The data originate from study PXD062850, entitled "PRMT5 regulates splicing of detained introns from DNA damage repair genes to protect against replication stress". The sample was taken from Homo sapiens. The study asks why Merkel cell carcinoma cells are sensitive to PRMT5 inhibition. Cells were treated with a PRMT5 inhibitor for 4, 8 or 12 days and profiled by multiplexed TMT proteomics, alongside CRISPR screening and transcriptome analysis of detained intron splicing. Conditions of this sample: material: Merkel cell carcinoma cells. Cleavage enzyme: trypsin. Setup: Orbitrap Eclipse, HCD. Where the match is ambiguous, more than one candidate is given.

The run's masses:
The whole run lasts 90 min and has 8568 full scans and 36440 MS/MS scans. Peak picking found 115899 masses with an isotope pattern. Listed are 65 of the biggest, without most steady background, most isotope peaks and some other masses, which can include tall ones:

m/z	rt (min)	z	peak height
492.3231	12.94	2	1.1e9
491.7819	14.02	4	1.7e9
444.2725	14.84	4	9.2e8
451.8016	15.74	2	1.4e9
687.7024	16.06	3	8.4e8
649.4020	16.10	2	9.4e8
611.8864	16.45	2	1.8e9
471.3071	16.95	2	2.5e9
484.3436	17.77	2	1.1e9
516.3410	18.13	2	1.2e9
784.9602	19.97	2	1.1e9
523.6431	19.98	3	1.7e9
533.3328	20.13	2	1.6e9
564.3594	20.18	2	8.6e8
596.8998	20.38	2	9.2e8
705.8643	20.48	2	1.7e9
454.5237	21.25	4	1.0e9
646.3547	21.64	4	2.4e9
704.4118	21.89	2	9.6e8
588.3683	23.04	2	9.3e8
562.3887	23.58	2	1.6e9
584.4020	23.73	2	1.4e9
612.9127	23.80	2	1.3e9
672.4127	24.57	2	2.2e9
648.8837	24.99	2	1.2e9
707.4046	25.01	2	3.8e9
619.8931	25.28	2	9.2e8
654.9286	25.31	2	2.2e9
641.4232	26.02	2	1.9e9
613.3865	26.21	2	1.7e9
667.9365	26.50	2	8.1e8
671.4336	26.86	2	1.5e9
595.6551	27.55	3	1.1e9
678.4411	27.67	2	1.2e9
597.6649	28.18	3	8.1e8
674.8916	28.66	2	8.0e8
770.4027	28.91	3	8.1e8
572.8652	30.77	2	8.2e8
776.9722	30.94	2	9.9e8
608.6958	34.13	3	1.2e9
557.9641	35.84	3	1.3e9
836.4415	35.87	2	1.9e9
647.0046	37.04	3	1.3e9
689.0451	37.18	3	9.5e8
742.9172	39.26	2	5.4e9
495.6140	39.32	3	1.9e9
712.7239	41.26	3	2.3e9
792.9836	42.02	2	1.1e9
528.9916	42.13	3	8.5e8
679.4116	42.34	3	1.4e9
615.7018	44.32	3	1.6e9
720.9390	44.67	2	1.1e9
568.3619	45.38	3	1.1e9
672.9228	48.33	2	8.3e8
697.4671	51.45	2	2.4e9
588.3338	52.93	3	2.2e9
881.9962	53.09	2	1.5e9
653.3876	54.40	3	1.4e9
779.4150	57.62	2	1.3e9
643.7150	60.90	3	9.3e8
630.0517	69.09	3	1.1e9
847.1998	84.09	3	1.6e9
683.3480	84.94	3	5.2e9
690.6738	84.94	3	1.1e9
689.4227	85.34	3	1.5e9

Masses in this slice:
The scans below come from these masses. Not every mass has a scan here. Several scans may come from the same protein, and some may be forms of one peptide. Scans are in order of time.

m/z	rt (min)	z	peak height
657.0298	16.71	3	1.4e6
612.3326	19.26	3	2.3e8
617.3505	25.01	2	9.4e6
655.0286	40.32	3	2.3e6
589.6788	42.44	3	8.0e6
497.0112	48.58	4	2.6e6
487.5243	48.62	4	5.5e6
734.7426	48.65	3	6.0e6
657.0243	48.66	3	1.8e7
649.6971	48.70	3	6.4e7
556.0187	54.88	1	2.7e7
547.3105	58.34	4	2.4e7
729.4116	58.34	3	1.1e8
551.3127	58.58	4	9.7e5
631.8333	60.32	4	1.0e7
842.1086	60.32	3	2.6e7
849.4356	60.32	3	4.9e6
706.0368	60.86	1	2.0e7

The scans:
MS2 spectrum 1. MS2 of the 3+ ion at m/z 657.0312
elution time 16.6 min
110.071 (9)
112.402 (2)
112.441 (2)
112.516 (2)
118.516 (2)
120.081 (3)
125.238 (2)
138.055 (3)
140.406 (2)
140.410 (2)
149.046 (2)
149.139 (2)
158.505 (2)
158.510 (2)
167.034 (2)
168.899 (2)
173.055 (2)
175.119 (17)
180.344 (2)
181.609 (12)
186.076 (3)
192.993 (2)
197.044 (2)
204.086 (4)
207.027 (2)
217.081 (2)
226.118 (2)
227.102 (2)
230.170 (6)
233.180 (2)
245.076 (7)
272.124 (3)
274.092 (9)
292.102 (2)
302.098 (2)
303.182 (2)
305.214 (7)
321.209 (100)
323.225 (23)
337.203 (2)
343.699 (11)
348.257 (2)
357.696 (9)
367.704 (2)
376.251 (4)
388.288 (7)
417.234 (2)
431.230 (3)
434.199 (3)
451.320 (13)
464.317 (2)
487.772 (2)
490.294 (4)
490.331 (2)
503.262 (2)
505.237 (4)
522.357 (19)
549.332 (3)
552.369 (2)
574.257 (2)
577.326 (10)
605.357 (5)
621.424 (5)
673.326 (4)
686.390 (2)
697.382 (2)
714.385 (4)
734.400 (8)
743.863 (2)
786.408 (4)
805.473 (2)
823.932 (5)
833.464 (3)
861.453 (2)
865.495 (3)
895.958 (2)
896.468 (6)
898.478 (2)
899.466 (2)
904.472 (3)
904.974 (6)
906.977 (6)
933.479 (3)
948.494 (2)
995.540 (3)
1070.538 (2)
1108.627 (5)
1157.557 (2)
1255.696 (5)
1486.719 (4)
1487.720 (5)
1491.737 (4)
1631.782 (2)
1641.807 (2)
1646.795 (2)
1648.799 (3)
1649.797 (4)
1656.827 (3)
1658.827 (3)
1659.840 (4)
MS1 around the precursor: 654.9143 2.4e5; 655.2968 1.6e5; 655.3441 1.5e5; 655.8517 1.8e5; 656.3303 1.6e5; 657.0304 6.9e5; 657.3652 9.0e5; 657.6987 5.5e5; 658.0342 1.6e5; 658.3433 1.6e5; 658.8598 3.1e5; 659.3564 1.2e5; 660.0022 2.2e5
Candidates:
1. K[TMTpro]GDEVDGVDEVAK[TMTpro], 85%
Source protein: Poly [ADP-ribose] polymerase 1 (PARP1, P09874)
Matched peaks:
m/z 303.182: b3++
m/z 305.214: intact tag
m/z 367.704: b4++
m/z 417.234: b5++
m/z 451.320: y1
m/z 490.331: b2
m/z 503.262: b7++
m/z 522.357: y2
m/z 605.357: b3
m/z 621.424: y3
m/z 734.400: b4
m/z 805.473: a5
m/z 833.464: b5
m/z 865.495: y5
m/z 948.494: b6

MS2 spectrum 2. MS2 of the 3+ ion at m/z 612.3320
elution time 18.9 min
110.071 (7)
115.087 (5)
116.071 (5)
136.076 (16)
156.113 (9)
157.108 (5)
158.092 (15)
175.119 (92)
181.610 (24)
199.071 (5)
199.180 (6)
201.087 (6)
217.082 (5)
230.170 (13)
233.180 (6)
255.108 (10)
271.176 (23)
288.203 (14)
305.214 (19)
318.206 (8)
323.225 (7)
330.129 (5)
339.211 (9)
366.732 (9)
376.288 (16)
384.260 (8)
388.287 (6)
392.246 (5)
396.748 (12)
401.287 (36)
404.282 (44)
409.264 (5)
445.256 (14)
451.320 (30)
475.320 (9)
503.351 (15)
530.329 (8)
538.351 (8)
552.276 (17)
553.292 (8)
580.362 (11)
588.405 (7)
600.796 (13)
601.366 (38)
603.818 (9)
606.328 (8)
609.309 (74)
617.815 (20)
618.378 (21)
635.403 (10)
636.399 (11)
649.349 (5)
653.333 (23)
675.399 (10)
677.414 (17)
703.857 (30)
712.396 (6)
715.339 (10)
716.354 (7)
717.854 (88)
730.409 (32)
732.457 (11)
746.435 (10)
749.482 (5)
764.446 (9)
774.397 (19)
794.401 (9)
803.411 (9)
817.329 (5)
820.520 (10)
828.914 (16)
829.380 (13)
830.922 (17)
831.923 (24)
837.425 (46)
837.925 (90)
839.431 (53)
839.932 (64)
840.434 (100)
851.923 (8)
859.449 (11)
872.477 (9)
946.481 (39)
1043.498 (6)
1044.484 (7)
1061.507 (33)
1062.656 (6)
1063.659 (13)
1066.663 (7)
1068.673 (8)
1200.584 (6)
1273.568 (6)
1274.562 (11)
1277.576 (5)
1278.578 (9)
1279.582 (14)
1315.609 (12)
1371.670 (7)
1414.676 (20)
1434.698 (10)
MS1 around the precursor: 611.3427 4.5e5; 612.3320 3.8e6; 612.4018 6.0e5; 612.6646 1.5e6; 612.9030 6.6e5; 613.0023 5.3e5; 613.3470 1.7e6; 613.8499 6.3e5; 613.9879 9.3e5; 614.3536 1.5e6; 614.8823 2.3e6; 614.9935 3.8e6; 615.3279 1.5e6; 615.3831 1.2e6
Candidates:
1. [TMTpro]-VVDRDSEEAEIIR, 99%
Source protein: Poly [ADP-ribose] polymerase 1 (PARP1, P09874)
Matched peaks:
m/z 157.108: y1-H2O
m/z 158.092: y1-NH3
m/z 175.119: y1
m/z 199.071: internal-SE-H2O
m/z 201.087: internal-EA
m/z 217.082: internal-SE
m/z 271.176: y2-NH3
m/z 288.203: y2
m/z 305.214: intact tag
m/z 330.129: internal-EEA
m/z 376.288: a1
m/z 384.260: y3-NH3
m/z 401.287: y3
m/z 404.282: b1
m/z 445.256: b5++
m/z 503.351: b2
m/z 530.329: y4
m/z 553.292: b7++
m/z 600.796: y10-NH3++
m/z 601.366: y5
m/z 606.328: parent-H2O+++
m/z 609.309: y10++
m/z 617.815: b8++
m/z 618.378: b3
m/z 653.333: b9++
m/z 712.396: y6-H2O
m/z 716.354: y12++
m/z 717.854: b10++
m/z 730.409: y6
m/z 774.397: b11++
m/z 859.449: y7
m/z 872.477: b5-NH3
m/z 946.481: y8
m/z 1043.498: y9-H2O
m/z 1044.484: y9-NH3
m/z 1061.507: y9
m/z 1200.584: y10-NH3
m/z 1315.609: y11-NH3
m/z 1414.676: y12-NH3
m/z 1434.698: b10

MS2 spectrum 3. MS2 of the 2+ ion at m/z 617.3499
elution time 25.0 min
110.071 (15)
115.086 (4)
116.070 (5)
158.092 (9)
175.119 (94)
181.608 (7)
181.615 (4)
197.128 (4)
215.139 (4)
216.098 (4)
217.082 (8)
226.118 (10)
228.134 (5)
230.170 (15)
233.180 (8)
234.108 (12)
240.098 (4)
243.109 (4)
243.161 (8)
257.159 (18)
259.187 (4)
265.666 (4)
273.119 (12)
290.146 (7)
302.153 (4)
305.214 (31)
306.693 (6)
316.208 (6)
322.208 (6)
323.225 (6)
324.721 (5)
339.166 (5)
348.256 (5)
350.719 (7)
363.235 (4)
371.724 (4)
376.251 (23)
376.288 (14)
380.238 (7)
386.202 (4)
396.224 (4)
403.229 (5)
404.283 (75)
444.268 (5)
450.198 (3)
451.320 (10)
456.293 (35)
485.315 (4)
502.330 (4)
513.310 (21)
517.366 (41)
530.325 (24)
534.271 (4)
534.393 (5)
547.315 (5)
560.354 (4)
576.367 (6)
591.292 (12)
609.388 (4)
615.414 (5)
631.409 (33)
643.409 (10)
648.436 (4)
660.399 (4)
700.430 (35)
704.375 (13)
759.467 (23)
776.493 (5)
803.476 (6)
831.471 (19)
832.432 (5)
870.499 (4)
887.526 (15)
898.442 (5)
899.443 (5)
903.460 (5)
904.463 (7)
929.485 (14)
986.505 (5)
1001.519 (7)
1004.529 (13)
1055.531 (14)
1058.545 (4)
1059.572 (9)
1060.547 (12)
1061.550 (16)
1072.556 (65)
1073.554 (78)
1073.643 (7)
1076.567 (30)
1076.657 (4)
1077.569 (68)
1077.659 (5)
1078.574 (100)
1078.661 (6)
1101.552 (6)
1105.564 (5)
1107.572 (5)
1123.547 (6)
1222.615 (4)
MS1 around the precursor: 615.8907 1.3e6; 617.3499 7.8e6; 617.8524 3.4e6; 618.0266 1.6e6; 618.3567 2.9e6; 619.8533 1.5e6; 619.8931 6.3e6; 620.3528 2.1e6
Candidates:
1. [TMTpro]-PQLGMIDR, 99%
Source protein: Poly [ADP-ribose] polymerase 1 (PARP1, P09874)
Matched peaks:
m/z 158.092: y1-NH3
m/z 175.119: y1
m/z 273.119: y2-NH3
m/z 290.146: y2
m/z 305.214: intact tag
m/z 386.202: y3-NH3
m/z 403.229: y3
m/z 502.330: a2
m/z 530.325: b2
m/z 534.271: y4
m/z 591.292: y5
m/z 615.414: a3
m/z 643.409: b3
m/z 700.430: b4
m/z 704.375: y6
m/z 803.476: a5
m/z 831.471: b5
m/z 832.432: y7
m/z 1059.572: b7

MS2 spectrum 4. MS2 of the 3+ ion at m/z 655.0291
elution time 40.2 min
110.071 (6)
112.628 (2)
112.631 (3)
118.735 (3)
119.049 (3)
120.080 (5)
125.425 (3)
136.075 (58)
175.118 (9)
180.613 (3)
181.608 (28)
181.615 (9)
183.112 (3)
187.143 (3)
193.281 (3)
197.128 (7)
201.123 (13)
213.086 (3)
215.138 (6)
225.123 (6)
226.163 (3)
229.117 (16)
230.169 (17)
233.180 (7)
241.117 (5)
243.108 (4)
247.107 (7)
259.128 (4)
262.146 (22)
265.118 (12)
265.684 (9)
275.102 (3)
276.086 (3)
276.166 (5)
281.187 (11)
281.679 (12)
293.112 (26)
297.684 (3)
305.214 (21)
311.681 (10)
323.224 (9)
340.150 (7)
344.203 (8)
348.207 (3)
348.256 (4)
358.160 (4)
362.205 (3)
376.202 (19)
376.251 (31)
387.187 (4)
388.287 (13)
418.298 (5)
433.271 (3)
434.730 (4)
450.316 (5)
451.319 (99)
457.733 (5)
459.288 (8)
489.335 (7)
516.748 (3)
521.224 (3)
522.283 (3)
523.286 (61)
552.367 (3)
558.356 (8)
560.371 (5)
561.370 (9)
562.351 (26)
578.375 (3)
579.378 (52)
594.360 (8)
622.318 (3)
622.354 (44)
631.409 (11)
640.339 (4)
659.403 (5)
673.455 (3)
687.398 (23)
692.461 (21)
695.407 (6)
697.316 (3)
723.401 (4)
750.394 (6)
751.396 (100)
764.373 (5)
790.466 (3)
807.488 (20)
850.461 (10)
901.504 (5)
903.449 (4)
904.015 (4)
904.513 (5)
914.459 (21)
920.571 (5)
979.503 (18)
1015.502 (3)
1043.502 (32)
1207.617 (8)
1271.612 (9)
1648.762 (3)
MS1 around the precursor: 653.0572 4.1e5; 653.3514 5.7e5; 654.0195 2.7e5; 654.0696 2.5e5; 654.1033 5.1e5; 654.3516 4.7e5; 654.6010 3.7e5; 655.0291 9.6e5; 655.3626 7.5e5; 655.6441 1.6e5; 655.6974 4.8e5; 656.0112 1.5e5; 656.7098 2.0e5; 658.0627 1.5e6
Candidates:
1. [TMTpro]-AM[Oxidation]VEYEIDLQK[TMTpro], 99%
Source protein: Poly [ADP-ribose] polymerase 1 (PARP1, P09874)
Matched peaks:
m/z 136.075: imm. Y
m/z 201.123: internal-VE-CO
m/z 226.163: y1++
m/z 229.117: internal-VE
m/z 265.118: internal-EY-CO
m/z 275.102: internal-EY-H2O
m/z 281.679: y2-NH3++
m/z 293.112: internal-EY
m/z 305.214: intact tag
m/z 340.150: internal-EID-H2O
m/z 348.256: a1
m/z 358.160: internal-EID
m/z 376.251: b1
m/z 451.319: y1
m/z 459.288: b2-CH4SO
m/z 521.224: internal-VEYE
m/z 523.286: b2
m/z 558.356: b3-CH4SO
m/z 561.370: y2-H2O
m/z 562.351: y2-NH3
m/z 579.378: y2
m/z 594.360: a3
m/z 622.354: b3
m/z 687.398: b4-CH4SO
m/z 692.461: y3
m/z 723.401: a4
m/z 751.396: b4
m/z 790.466: y4-NH3
m/z 807.488: y4
m/z 850.461: b5-CH4SO
m/z 914.459: b5
m/z 920.571: y5
m/z 979.503: b6-CH4SO
m/z 1015.502: a6
m/z 1043.502: b6
m/z 1207.617: b8-CH4SO
m/z 1271.612: b8

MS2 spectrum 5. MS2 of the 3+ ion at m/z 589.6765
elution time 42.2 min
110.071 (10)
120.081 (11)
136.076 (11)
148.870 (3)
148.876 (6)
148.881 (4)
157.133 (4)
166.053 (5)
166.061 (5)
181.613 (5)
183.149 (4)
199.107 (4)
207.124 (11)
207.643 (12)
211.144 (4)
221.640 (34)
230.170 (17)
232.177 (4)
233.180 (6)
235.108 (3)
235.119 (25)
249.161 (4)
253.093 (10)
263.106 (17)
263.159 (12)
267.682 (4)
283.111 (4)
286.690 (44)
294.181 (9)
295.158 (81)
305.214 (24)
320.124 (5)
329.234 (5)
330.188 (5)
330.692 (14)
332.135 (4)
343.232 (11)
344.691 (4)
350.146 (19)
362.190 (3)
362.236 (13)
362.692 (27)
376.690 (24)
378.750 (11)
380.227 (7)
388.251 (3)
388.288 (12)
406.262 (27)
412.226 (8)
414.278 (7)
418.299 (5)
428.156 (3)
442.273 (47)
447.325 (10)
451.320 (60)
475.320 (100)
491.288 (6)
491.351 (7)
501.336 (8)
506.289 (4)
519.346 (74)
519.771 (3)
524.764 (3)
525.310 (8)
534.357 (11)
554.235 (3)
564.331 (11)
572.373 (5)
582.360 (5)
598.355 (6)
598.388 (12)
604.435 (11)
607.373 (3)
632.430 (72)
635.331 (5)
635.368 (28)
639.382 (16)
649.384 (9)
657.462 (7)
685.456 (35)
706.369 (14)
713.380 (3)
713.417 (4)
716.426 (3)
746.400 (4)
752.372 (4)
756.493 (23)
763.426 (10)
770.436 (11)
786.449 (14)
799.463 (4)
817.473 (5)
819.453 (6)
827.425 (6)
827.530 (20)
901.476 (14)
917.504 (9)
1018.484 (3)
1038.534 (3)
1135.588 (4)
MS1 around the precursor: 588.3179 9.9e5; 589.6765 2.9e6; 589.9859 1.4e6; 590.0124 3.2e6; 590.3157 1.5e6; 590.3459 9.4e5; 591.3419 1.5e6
Candidates:
1. [TMTpro]-TLIPHDFGMK[TMTpro], 99%
Source protein: Poly [ADP-ribose] polymerase 1 (PARP1, P09874)
Matched peaks:
m/z 110.071: imm. H
m/z 120.081: imm. F
m/z 305.214: intact tag
m/z 320.124: internal-DFG
m/z 350.146: internal-PHD
m/z 406.262: b1
m/z 451.320: y1
m/z 491.288: b6++
m/z 491.351: a2
m/z 501.336: b2-H2O
m/z 519.346: b2
m/z 519.771: y6++
m/z 554.235: internal-PHDFG
m/z 582.360: y2
m/z 604.435: a3
m/z 632.430: b3
m/z 639.382: y3
m/z 786.449: y4
m/z 901.476: y5
m/z 1038.534: y6
m/z 1135.588: y7

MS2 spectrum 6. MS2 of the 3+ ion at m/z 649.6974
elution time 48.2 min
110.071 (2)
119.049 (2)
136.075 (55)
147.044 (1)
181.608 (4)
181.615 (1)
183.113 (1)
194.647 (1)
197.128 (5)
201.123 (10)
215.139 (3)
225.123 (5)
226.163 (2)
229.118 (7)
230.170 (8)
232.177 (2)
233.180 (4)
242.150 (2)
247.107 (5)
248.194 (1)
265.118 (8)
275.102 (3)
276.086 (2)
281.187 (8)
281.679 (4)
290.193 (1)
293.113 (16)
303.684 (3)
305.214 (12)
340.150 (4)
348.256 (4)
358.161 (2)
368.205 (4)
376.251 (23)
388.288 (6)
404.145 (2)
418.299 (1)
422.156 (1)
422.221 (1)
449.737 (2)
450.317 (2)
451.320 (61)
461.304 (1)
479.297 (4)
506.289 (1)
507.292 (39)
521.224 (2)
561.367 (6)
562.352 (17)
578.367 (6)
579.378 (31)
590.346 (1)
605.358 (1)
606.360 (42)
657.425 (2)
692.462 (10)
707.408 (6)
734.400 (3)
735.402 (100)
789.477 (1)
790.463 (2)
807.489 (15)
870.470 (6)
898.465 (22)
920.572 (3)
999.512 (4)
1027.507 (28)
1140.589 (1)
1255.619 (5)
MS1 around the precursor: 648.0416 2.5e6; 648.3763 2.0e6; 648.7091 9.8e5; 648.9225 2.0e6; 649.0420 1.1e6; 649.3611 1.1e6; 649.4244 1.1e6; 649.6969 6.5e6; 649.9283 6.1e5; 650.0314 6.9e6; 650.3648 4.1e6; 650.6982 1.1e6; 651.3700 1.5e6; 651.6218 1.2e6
Relative to scan 4, this peptide measures about 16.00 Da lighter. Recurring here: that scan's b1, y1, y1++, y2, y3, y4 and y5. Moved by the same mass: that scan's b2 to 507.292, b3 to 606.360, b4 to 735.402, b5 to 898.465, b6 to 1027.507.
Candidates:
1. [TMTpro]-AMVEYEIDLQK[TMTpro], 99%
Source protein: Poly [ADP-ribose] polymerase 1 (PARP1, P09874)
Matched peaks:
m/z 136.075: imm. Y
m/z 201.123: internal-VE-CO
m/z 226.163: y1++
m/z 229.118: internal-VE
m/z 242.150: internal-LQ
m/z 265.118: internal-EY-CO
m/z 275.102: internal-EY-H2O
m/z 281.679: y2-NH3++
m/z 290.193: y2++
m/z 293.113: internal-EY
m/z 305.214: intact tag
m/z 340.150: internal-EID-H2O
m/z 348.256: a1
m/z 358.161: internal-EID
m/z 376.251: b1
m/z 404.145: internal-EYE-H2O
m/z 422.156: internal-EYE
m/z 451.320: y1
m/z 479.297: a2
m/z 507.292: b2
m/z 521.224: internal-VEYE
m/z 561.367: y2-H2O
m/z 562.352: y2-NH3
m/z 578.367: a3
m/z 579.378: y2
m/z 606.360: b3
m/z 692.462: y3
m/z 707.408: a4
m/z 735.402: b4
m/z 789.477: y4-H2O
m/z 790.463: y4-NH3
m/z 807.489: y4
m/z 870.470: a5
m/z 898.465: b5
m/z 920.572: y5
m/z 999.512: a6
m/z 1027.507: b6
m/z 1140.589: b7
m/z 1255.619: b8

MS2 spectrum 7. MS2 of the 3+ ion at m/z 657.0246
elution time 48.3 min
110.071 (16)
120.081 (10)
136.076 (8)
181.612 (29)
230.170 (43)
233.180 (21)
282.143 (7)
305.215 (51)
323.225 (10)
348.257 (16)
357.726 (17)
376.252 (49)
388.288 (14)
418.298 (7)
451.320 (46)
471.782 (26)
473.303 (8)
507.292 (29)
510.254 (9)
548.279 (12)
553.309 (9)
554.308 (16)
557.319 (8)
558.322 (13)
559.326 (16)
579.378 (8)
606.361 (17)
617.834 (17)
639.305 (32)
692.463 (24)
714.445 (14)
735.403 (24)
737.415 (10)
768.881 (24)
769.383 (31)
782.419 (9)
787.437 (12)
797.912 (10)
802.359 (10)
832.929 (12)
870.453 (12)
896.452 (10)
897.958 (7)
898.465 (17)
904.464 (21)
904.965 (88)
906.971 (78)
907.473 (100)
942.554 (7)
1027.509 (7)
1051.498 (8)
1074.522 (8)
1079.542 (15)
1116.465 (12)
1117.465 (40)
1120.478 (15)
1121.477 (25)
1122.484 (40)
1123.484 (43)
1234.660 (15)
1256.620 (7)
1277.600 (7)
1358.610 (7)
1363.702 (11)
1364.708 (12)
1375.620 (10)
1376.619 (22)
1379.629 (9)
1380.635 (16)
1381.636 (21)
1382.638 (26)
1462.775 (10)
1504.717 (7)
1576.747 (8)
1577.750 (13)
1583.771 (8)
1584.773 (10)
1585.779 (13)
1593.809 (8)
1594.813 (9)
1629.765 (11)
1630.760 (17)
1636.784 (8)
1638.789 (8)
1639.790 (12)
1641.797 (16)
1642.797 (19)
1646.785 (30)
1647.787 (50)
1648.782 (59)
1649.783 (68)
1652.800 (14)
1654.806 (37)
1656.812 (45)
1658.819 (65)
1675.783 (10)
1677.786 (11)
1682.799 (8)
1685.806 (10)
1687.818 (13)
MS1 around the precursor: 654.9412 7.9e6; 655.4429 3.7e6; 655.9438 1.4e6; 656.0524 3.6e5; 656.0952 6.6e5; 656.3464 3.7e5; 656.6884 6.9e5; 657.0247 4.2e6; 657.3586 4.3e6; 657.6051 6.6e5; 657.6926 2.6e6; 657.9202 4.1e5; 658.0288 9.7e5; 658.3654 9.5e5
Relative to scan 6, this peptide measures about 21.98 Da heavier. Shared peaks include that scan's b2, b3, b4, b5, b6, y1, y2 and y3. Shifted by that mass: that scan's b8 to 1277.600, y5 to 942.554.
Candidates:
1. [TMTpro]-AMVEYEIDLQK[TMTpro] with a sodium ion in place of a proton (+21.982 Da) (unlocalised), 90%
Source protein: Poly [ADP-ribose] polymerase 1 (PARP1, P09874)
Matched peaks:
m/z 136.076: imm. Y
m/z 305.215: intact tag
m/z 348.257: a1
m/z 376.252: b1
m/z 451.320: y1
m/z 471.782: y5++
m/z 507.292: b2
m/z 579.378: y2
m/z 606.361: b3
m/z 617.834: y7++
m/z 692.463: y3
m/z 735.403: b4
m/z 898.465: b5
m/z 942.554: y5
m/z 1027.509: b6
m/z 1234.660: y7
m/z 1277.600: b8
m/z 1363.702: y8
m/z 1364.708: y8 isotope
m/z 1462.775: y9
m/z 1593.809: y10
m/z 1594.813: y10 isotope

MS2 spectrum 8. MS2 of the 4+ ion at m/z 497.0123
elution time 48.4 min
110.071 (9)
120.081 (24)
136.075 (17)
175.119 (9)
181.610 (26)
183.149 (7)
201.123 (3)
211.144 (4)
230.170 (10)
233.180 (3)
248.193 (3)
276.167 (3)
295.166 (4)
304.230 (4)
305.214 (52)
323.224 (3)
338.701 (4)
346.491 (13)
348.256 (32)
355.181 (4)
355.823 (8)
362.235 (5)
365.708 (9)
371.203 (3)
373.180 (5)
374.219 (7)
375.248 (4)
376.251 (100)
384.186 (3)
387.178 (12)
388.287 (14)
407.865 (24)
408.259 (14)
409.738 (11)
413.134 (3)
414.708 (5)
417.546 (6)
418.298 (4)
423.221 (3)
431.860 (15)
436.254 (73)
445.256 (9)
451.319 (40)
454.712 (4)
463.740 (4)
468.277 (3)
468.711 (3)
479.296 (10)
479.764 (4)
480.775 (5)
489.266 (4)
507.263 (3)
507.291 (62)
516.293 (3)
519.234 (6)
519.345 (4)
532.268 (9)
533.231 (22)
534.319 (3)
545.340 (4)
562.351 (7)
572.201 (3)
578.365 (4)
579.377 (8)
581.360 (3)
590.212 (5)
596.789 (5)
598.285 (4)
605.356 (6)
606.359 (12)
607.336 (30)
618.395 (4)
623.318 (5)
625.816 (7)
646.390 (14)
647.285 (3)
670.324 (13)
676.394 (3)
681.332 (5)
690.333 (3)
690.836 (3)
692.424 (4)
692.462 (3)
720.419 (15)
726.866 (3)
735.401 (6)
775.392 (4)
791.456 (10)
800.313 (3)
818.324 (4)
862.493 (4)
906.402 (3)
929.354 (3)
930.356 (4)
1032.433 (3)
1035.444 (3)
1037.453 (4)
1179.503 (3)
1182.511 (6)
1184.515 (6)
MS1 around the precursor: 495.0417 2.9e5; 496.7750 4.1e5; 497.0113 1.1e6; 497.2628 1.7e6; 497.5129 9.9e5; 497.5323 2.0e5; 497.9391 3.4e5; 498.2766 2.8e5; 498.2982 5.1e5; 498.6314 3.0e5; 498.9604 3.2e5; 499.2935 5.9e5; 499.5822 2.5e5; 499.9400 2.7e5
Compared with scan 6, this peptide measures about 37.95 Da heavier. Recurring here: scan 6's b1, b2, b3, b4, y1, y2 and y3.
Candidates:
1. [TMTpro]-AMVEYEIDLQK[TMTpro] with a calcium ion in place of two protons (+37.947 Da) (unlocalised), 90%
Source protein: Poly [ADP-ribose] polymerase 1 (PARP1, P09874)
Matched peaks:
m/z 136.075: imm. Y
m/z 305.214: intact tag
m/z 348.256: a1
m/z 376.251: b1
m/z 414.708: y4-NH3++
m/z 423.221: y4++
m/z 451.319: y1
m/z 479.296: a2
m/z 479.764: y5++
m/z 507.291: b2
m/z 562.351: y2-NH3
m/z 578.365: a3
m/z 579.377: y2
m/z 606.359: b3
m/z 625.816: y7++
m/z 681.332: y8-H2O++
m/z 690.333: y8++
m/z 690.836: y8++ isotope
m/z 692.462: y3
m/z 735.401: b4

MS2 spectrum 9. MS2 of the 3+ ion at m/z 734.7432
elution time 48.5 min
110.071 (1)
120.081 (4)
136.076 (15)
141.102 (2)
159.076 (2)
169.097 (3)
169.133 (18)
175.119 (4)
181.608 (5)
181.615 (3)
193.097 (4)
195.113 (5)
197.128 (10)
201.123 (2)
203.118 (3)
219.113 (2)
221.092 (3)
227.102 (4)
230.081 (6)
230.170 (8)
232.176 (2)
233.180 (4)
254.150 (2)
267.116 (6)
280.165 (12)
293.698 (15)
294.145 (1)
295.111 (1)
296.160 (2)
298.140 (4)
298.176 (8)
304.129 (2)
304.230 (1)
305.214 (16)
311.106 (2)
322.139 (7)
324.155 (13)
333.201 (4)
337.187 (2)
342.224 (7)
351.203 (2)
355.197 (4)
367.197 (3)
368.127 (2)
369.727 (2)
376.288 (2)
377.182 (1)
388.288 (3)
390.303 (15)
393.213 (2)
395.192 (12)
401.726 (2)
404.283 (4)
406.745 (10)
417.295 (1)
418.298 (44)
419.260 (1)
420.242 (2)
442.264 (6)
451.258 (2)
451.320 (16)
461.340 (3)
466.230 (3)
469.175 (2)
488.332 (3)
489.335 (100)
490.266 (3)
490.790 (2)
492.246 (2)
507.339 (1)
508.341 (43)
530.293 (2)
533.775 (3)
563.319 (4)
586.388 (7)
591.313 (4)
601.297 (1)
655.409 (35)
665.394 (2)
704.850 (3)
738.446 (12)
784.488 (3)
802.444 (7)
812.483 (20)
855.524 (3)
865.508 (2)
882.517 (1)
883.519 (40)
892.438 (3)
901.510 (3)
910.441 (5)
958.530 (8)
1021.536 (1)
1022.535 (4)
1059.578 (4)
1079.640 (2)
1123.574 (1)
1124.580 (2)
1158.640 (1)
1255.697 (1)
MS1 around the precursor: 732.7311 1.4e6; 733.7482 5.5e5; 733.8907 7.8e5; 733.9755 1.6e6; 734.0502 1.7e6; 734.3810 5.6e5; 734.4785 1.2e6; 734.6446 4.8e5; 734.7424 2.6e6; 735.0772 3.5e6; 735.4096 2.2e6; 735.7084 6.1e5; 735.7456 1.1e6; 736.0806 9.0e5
Candidates:
1. [TMTpro]-IAPPEAPVTGYM[Oxidation]FGK[TMTpro], 99%
Source protein: Poly [ADP-ribose] polymerase 1 (PARP1, P09874)
Matched peaks:
m/z 120.081: imm. F
m/z 136.076: imm. Y
m/z 141.102: internal-AP-CO
m/z 159.076: internal-TG
m/z 169.097: internal-AP
m/z 169.133: internal-PV-CO
m/z 193.097: internal-GY-CO
m/z 195.113: internal-PP
m/z 197.128: internal-PV
m/z 201.123: internal-VT
m/z 221.092: internal-GY
m/z 227.102: internal-PE
m/z 267.116: internal-M[Oxidation]F-CO
m/z 280.165: internal-PVT-H2O
m/z 295.111: internal-M[Oxidation]F
m/z 298.140: internal-PEA
m/z 298.176: internal-PVT
m/z 304.129: internal-TGY-H2O
m/z 305.214: intact tag
m/z 311.106: internal-YM[Oxidation]
m/z 322.139: internal-TGY
m/z 324.155: internal-PPE
m/z 355.197: internal-PVTG
m/z 368.127: internal-GYM[Oxidation]
m/z 369.727: y4-CH4SO++
m/z 390.303: a1
m/z 393.213: y4-NH3++
m/z 395.192: internal-APPE
m/z 401.726: y4++
m/z 418.298: b1
m/z 451.320: y1
m/z 461.340: a2
m/z 469.175: internal-TGYM[Oxidation]
m/z 489.335: b2
m/z 492.246: internal-PPEAP
m/z 508.341: y2
m/z 586.388: b3
m/z 591.313: internal-PPEAPV
m/z 655.409: y3
m/z 738.446: y4-CH4SO
m/z 784.488: a5
m/z 802.444: y4
m/z 812.483: b5
m/z 855.524: a6
m/z 865.508: b6-H2O
m/z 883.519: b6
m/z 901.510: y5-CH4SO
m/z 958.530: y6-CH4SO
m/z 1022.535: y6
m/z 1059.578: y7-CH4SO
m/z 1079.640: b8
m/z 1123.574: y7
m/z 1158.640: y8-CH4SO
m/z 1255.697: y9-CH4SO

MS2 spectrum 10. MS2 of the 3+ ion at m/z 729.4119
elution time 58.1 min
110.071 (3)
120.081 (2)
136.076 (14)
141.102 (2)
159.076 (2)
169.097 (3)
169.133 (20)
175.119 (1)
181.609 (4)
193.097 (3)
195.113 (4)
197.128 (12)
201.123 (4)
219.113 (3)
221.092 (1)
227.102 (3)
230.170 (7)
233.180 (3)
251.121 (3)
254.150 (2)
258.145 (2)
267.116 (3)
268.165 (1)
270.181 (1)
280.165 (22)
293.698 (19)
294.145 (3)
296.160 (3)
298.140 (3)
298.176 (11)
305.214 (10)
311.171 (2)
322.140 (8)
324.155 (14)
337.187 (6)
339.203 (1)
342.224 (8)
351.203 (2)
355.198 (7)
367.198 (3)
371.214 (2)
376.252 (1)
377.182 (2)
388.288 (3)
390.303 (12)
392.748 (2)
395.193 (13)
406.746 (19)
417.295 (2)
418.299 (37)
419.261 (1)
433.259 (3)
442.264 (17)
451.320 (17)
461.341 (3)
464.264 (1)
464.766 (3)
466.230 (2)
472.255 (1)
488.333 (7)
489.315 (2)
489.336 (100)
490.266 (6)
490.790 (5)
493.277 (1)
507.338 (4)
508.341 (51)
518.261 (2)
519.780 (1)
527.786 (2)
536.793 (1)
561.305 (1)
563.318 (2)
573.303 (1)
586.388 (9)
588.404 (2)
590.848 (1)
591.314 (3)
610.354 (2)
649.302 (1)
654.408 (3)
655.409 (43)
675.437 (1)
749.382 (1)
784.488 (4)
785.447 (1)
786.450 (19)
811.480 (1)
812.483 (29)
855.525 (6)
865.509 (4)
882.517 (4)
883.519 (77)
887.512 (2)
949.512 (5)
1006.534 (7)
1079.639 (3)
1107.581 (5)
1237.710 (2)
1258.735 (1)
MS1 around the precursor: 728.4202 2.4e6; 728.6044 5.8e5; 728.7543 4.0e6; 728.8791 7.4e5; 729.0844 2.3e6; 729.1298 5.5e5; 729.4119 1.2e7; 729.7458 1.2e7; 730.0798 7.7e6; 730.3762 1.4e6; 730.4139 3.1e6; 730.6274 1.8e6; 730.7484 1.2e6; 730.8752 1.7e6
Compared with scan 9, the neutral mass is about 15.99 Da lighter. The peaks in common include that scan's b2, b3, b5, b6, b8, y1, y2 and y3. Shifted by that mass: that scan's y4 to 786.450, y6 to 1006.534, y7 to 1107.581.
Candidates:
1. [TMTpro]-IAPPEAPVTGYMFGK[TMTpro], 99%
Source protein: Poly [ADP-ribose] polymerase 1 (PARP1, P09874)
Matched peaks:
m/z 120.081: imm. F
m/z 136.076: imm. Y
m/z 141.102: internal-AP-CO
m/z 159.076: internal-TG
m/z 169.097: internal-AP
m/z 169.133: internal-PV-CO
m/z 193.097: internal-GY-CO
m/z 195.113: internal-PP
m/z 197.128: internal-PV
m/z 201.123: internal-VT
m/z 221.092: internal-GY
m/z 227.102: internal-PE
m/z 258.145: internal-VTG
m/z 268.165: internal-APV
m/z 280.165: internal-PVT-H2O
m/z 298.140: internal-PEA
m/z 298.176: internal-PVT
m/z 305.214: intact tag
m/z 322.140: internal-TGY
m/z 324.155: internal-PPE
m/z 355.198: internal-PVTG
m/z 390.303: a1
m/z 395.193: internal-APPE
m/z 418.299: b1
m/z 451.320: y1
m/z 461.341: a2
m/z 489.336: b2
m/z 508.341: y2
m/z 518.261: internal-PVTGY
m/z 586.388: b3
m/z 591.314: internal-PPEAPV
m/z 649.302: internal-PVTGYM
m/z 655.409: y3
m/z 784.488: a5
m/z 786.450: y4
m/z 812.483: b5
m/z 855.525: a6
m/z 865.509: b6-H2O
m/z 883.519: b6
m/z 949.512: y5
m/z 1006.534: y6
m/z 1079.639: b8
m/z 1107.581: y7
m/z 1237.710: b10

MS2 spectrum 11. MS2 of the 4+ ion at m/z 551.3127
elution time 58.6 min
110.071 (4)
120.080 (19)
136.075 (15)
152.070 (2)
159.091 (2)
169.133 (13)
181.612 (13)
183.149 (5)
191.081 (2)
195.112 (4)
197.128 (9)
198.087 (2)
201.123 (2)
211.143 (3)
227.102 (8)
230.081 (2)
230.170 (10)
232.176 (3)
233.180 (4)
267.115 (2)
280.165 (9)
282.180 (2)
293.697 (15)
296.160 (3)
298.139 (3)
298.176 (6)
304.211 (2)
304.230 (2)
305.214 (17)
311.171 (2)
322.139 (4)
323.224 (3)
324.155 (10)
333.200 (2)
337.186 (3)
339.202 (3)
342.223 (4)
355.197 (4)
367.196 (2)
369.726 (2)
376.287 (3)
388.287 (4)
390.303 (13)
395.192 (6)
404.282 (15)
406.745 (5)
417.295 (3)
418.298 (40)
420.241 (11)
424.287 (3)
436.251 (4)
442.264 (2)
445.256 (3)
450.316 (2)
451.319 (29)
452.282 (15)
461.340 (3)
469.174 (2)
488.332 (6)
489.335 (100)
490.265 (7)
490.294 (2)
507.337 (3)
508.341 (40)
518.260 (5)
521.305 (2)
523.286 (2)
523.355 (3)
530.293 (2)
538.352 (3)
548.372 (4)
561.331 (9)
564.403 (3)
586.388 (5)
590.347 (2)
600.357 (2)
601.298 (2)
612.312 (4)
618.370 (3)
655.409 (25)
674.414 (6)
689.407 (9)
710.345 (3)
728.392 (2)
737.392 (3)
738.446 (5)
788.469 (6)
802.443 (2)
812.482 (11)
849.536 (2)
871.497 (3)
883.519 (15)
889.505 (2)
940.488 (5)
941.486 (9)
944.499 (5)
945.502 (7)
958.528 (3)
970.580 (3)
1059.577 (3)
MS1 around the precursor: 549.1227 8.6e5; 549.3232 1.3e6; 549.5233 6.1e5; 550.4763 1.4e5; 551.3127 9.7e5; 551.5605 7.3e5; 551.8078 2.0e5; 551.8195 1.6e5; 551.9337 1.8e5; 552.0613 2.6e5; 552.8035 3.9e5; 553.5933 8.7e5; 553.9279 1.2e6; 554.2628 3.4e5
Same neutral mass as scan 9, at another charge, but 10 min later. The peaks in common include scan 9's b2, b3, b5, b6, y1, y2, y3 and y4.
Candidates:
1. [TMTpro]-IAPPEAPVTGYM[Oxidation]FGK[TMTpro], 90%
Source protein: Poly [ADP-ribose] polymerase 1 (PARP1, P09874)
Matched peaks:
m/z 120.080: imm. F
m/z 136.075: imm. Y
m/z 169.133: internal-PV-CO
m/z 195.112: internal-PP
m/z 197.128: internal-PV
m/z 201.123: internal-VT
m/z 227.102: internal-PE
m/z 280.165: internal-PVT-H2O
m/z 298.139: internal-PEA
m/z 298.176: internal-PVT
m/z 305.214: intact tag
m/z 322.139: internal-TGY
m/z 324.155: internal-PPE
m/z 355.197: internal-PVTG
m/z 390.303: a1
m/z 395.192: internal-APPE
m/z 418.298: b1
m/z 451.319: y1
m/z 461.340: a2
m/z 469.174: internal-TGYM[Oxidation]
m/z 489.335: b2
m/z 508.341: y2
m/z 518.260: internal-PVTGY
m/z 586.388: b3
m/z 655.409: y3
m/z 738.446: y4-CH4SO
m/z 802.443: y4
m/z 812.482: b5
m/z 883.519: b6
m/z 958.528: y6-CH4SO
m/z 1059.577: y7-CH4SO

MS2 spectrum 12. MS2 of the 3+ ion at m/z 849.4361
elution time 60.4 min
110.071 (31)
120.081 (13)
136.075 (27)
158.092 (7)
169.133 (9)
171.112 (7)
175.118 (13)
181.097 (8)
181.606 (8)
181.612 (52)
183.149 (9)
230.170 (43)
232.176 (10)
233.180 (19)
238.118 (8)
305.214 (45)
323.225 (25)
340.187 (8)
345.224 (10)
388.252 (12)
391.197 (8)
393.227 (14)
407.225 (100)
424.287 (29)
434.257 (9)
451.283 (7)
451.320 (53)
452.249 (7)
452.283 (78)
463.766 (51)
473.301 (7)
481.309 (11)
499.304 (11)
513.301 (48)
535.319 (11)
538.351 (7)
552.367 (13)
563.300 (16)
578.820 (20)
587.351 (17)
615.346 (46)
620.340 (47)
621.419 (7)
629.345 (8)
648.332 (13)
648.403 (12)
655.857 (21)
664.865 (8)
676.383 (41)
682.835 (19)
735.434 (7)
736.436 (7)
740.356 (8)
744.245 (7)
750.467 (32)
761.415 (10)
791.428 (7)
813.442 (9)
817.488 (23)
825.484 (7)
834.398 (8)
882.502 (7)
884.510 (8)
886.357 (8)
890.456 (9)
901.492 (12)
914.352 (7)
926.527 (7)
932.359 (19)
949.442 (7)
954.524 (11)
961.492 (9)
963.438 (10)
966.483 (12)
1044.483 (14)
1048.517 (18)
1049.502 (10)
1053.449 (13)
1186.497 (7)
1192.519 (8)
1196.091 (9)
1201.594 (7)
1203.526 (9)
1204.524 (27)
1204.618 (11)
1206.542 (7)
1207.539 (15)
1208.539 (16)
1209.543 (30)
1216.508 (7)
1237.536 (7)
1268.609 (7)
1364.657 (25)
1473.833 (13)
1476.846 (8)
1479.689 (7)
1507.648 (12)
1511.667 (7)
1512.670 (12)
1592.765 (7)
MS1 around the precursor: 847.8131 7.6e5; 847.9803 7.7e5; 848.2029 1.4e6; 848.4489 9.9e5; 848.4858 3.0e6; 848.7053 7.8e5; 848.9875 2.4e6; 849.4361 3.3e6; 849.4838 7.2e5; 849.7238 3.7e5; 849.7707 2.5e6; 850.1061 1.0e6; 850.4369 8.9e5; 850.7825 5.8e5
Candidates:
1. [TMTpro]-FYPLEIDYGQDEEAVK[TMTpro] with a sodium ion in place of a proton (+21.982 Da) (unlocalised), 90%
Source protein: Poly [ADP-ribose] polymerase 1 (PARP1, P09874)
Matched peaks:
m/z 120.081: imm. F
m/z 136.075: imm. Y
m/z 305.214: intact tag
m/z 340.187: internal-PLE
m/z 424.287: a1
m/z 451.320: y1
m/z 452.283: b1
m/z 587.351: a2
m/z 615.346: b2
m/z 621.419: y3
m/z 682.835: y9++
m/z 750.467: y4
m/z 825.484: b4
m/z 901.492: y5
m/z 926.527: a5
m/z 954.524: b5
m/z 966.483: y14++
m/z 1201.594: y8
m/z 1364.657: y9
m/z 1479.689: y10
m/z 1592.765: y11

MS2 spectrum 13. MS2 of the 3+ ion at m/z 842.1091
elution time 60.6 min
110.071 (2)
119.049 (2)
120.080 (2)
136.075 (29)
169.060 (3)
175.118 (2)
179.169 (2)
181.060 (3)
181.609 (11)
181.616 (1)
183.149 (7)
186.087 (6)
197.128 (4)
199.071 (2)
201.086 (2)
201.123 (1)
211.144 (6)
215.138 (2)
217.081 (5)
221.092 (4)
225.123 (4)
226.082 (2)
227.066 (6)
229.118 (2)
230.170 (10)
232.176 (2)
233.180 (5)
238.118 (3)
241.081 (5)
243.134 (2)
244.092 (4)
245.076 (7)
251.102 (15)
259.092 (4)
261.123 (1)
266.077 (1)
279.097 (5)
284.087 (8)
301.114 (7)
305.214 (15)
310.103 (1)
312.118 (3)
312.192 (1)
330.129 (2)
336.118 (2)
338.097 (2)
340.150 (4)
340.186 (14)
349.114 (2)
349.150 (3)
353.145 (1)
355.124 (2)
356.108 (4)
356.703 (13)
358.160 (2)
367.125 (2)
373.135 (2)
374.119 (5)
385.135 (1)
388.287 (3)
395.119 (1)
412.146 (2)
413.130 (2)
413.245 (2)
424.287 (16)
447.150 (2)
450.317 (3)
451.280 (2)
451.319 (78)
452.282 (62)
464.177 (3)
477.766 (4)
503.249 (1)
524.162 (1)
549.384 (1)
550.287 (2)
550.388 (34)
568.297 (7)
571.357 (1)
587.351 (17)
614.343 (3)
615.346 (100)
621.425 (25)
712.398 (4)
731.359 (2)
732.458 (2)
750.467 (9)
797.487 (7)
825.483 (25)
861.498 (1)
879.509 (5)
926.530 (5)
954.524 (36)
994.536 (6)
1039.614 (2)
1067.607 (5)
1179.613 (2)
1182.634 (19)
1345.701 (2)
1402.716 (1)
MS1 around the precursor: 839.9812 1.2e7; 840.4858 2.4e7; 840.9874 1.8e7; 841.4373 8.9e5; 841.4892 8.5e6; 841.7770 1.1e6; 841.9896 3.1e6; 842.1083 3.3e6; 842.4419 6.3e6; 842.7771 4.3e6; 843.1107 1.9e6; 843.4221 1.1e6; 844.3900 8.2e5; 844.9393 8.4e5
Against scan 12, the neutral mass is about 21.98 Da lighter. Shared peaks include that scan's b1, b2, b4, b5, y1, y3 and y4. Moved by the same mass: that scan's y5 to 879.509, y8 to 1179.613.
Candidates:
1. [TMTpro]-FYPLEIDYGQDEEAVK[TMTpro], 99%
Source protein: Poly [ADP-ribose] polymerase 1 (PARP1, P09874)
Matched peaks:
m/z 120.080: imm. F
m/z 136.075: imm. Y
m/z 183.149: internal-PL-CO
m/z 186.087: internal-GQ
m/z 201.086: internal-EA
m/z 201.123: internal-ID-CO
m/z 211.144: internal-PL
m/z 215.138: internal-LE-CO
m/z 217.081: internal-DE-CO
m/z 221.092: internal-YG
m/z 225.123: internal-LE-H2O
m/z 227.066: internal-DE-H2O
m/z 229.118: internal-ID
m/z 241.081: internal-EE-H2O
m/z 243.134: internal-LE
m/z 244.092: internal-QD
m/z 245.076: internal-DE
m/z 251.102: internal-DY-CO
m/z 259.092: internal-EE
m/z 261.123: internal-YP
m/z 279.097: internal-DY
m/z 301.114: internal-GQD
m/z 305.214: intact tag
m/z 312.118: internal-EEA-H2O
m/z 330.129: internal-EEA
m/z 336.118: internal-DYG
m/z 340.150: internal-EID-H2O
m/z 340.186: internal-PLE
m/z 349.150: internal-YGQ
m/z 355.124: internal-QDE-H2O
m/z 356.108: internal-DEE-H2O
m/z 358.160: internal-EID
m/z 373.135: internal-QDE
m/z 374.119: internal-DEE
m/z 424.287: a1
m/z 451.319: y1
m/z 452.282: b1
m/z 464.177: internal-DYGQ
m/z 503.249: internal-YPLE
m/z 550.388: y2
m/z 568.297: internal-PLEID
m/z 587.351: a2
m/z 615.346: b2
m/z 621.425: y3
m/z 712.398: b3
m/z 731.359: internal-PLEIDY
m/z 732.458: y4-H2O
m/z 750.467: y4
m/z 797.487: a4
m/z 825.483: b4
m/z 861.498: y5-H2O
m/z 879.509: y5
m/z 926.530: a5
m/z 954.524: b5
m/z 994.536: y6
m/z 1039.614: a6
m/z 1067.607: b6
m/z 1179.613: y8
m/z 1182.634: b7
m/z 1345.701: b8
m/z 1402.716: b9

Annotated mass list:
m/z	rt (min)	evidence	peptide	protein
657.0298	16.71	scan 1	K[TMTpro]GDEVDGVDEVAK[TMTpro]	PARP1
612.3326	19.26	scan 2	[TMTpro]-VVDRDSEEAEIIR	PARP1
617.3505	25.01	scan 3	[TMTpro]-PQLGMIDR	PARP1
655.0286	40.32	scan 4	[TMTpro]-AM[Oxidation]VEYEIDLQK[TMTpro]	PARP1
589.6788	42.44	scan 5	[TMTpro]-TLIPHDFGMK[TMTpro]	PARP1
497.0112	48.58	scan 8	[TMTpro]-AMVEYEIDLQK[TMTpro], carrying a calcium ion in place of two protons (+37.947 Da) at an undetermined site	PARP1
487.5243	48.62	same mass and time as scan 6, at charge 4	[TMTpro]-AMVEYEIDLQK[TMTpro]	PARP1
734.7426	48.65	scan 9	[TMTpro]-IAPPEAPVTGYM[Oxidation]FGK[TMTpro]	PARP1
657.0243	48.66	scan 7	[TMTpro]-AMVEYEIDLQK[TMTpro], carrying a sodium ion in place of a proton (+21.982 Da) at an undetermined site	PARP1
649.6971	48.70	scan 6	[TMTpro]-AMVEYEIDLQK[TMTpro]	PARP1
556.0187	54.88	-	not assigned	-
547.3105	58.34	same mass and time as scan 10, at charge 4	[TMTpro]-IAPPEAPVTGYMFGK[TMTpro]	PARP1
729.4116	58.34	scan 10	[TMTpro]-IAPPEAPVTGYMFGK[TMTpro]	PARP1
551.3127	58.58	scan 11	[TMTpro]-IAPPEAPVTGYM[Oxidation]FGK[TMTpro]	PARP1
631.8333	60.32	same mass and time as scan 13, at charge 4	[TMTpro]-FYPLEIDYGQDEEAVK[TMTpro]	PARP1
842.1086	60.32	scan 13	[TMTpro]-FYPLEIDYGQDEEAVK[TMTpro]	PARP1
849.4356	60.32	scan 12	[TMTpro]-FYPLEIDYGQDEEAVK[TMTpro] with a sodium ion in place of a proton (+21.982 Da) (unlocalised)	PARP1
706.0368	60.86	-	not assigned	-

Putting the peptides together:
- Scans 1, 2, 3, 4, 5, 6, 7, 8, 9, 10, 11, 12 and 13: 7 peptides of Poly [ADP-ribose] polymerase 1 (PARP1, P09874). These scans cover residues 149-156, 209-221, 638-653, 685-695, 738-747, 803-815 and 879-893 of its 1014 residues.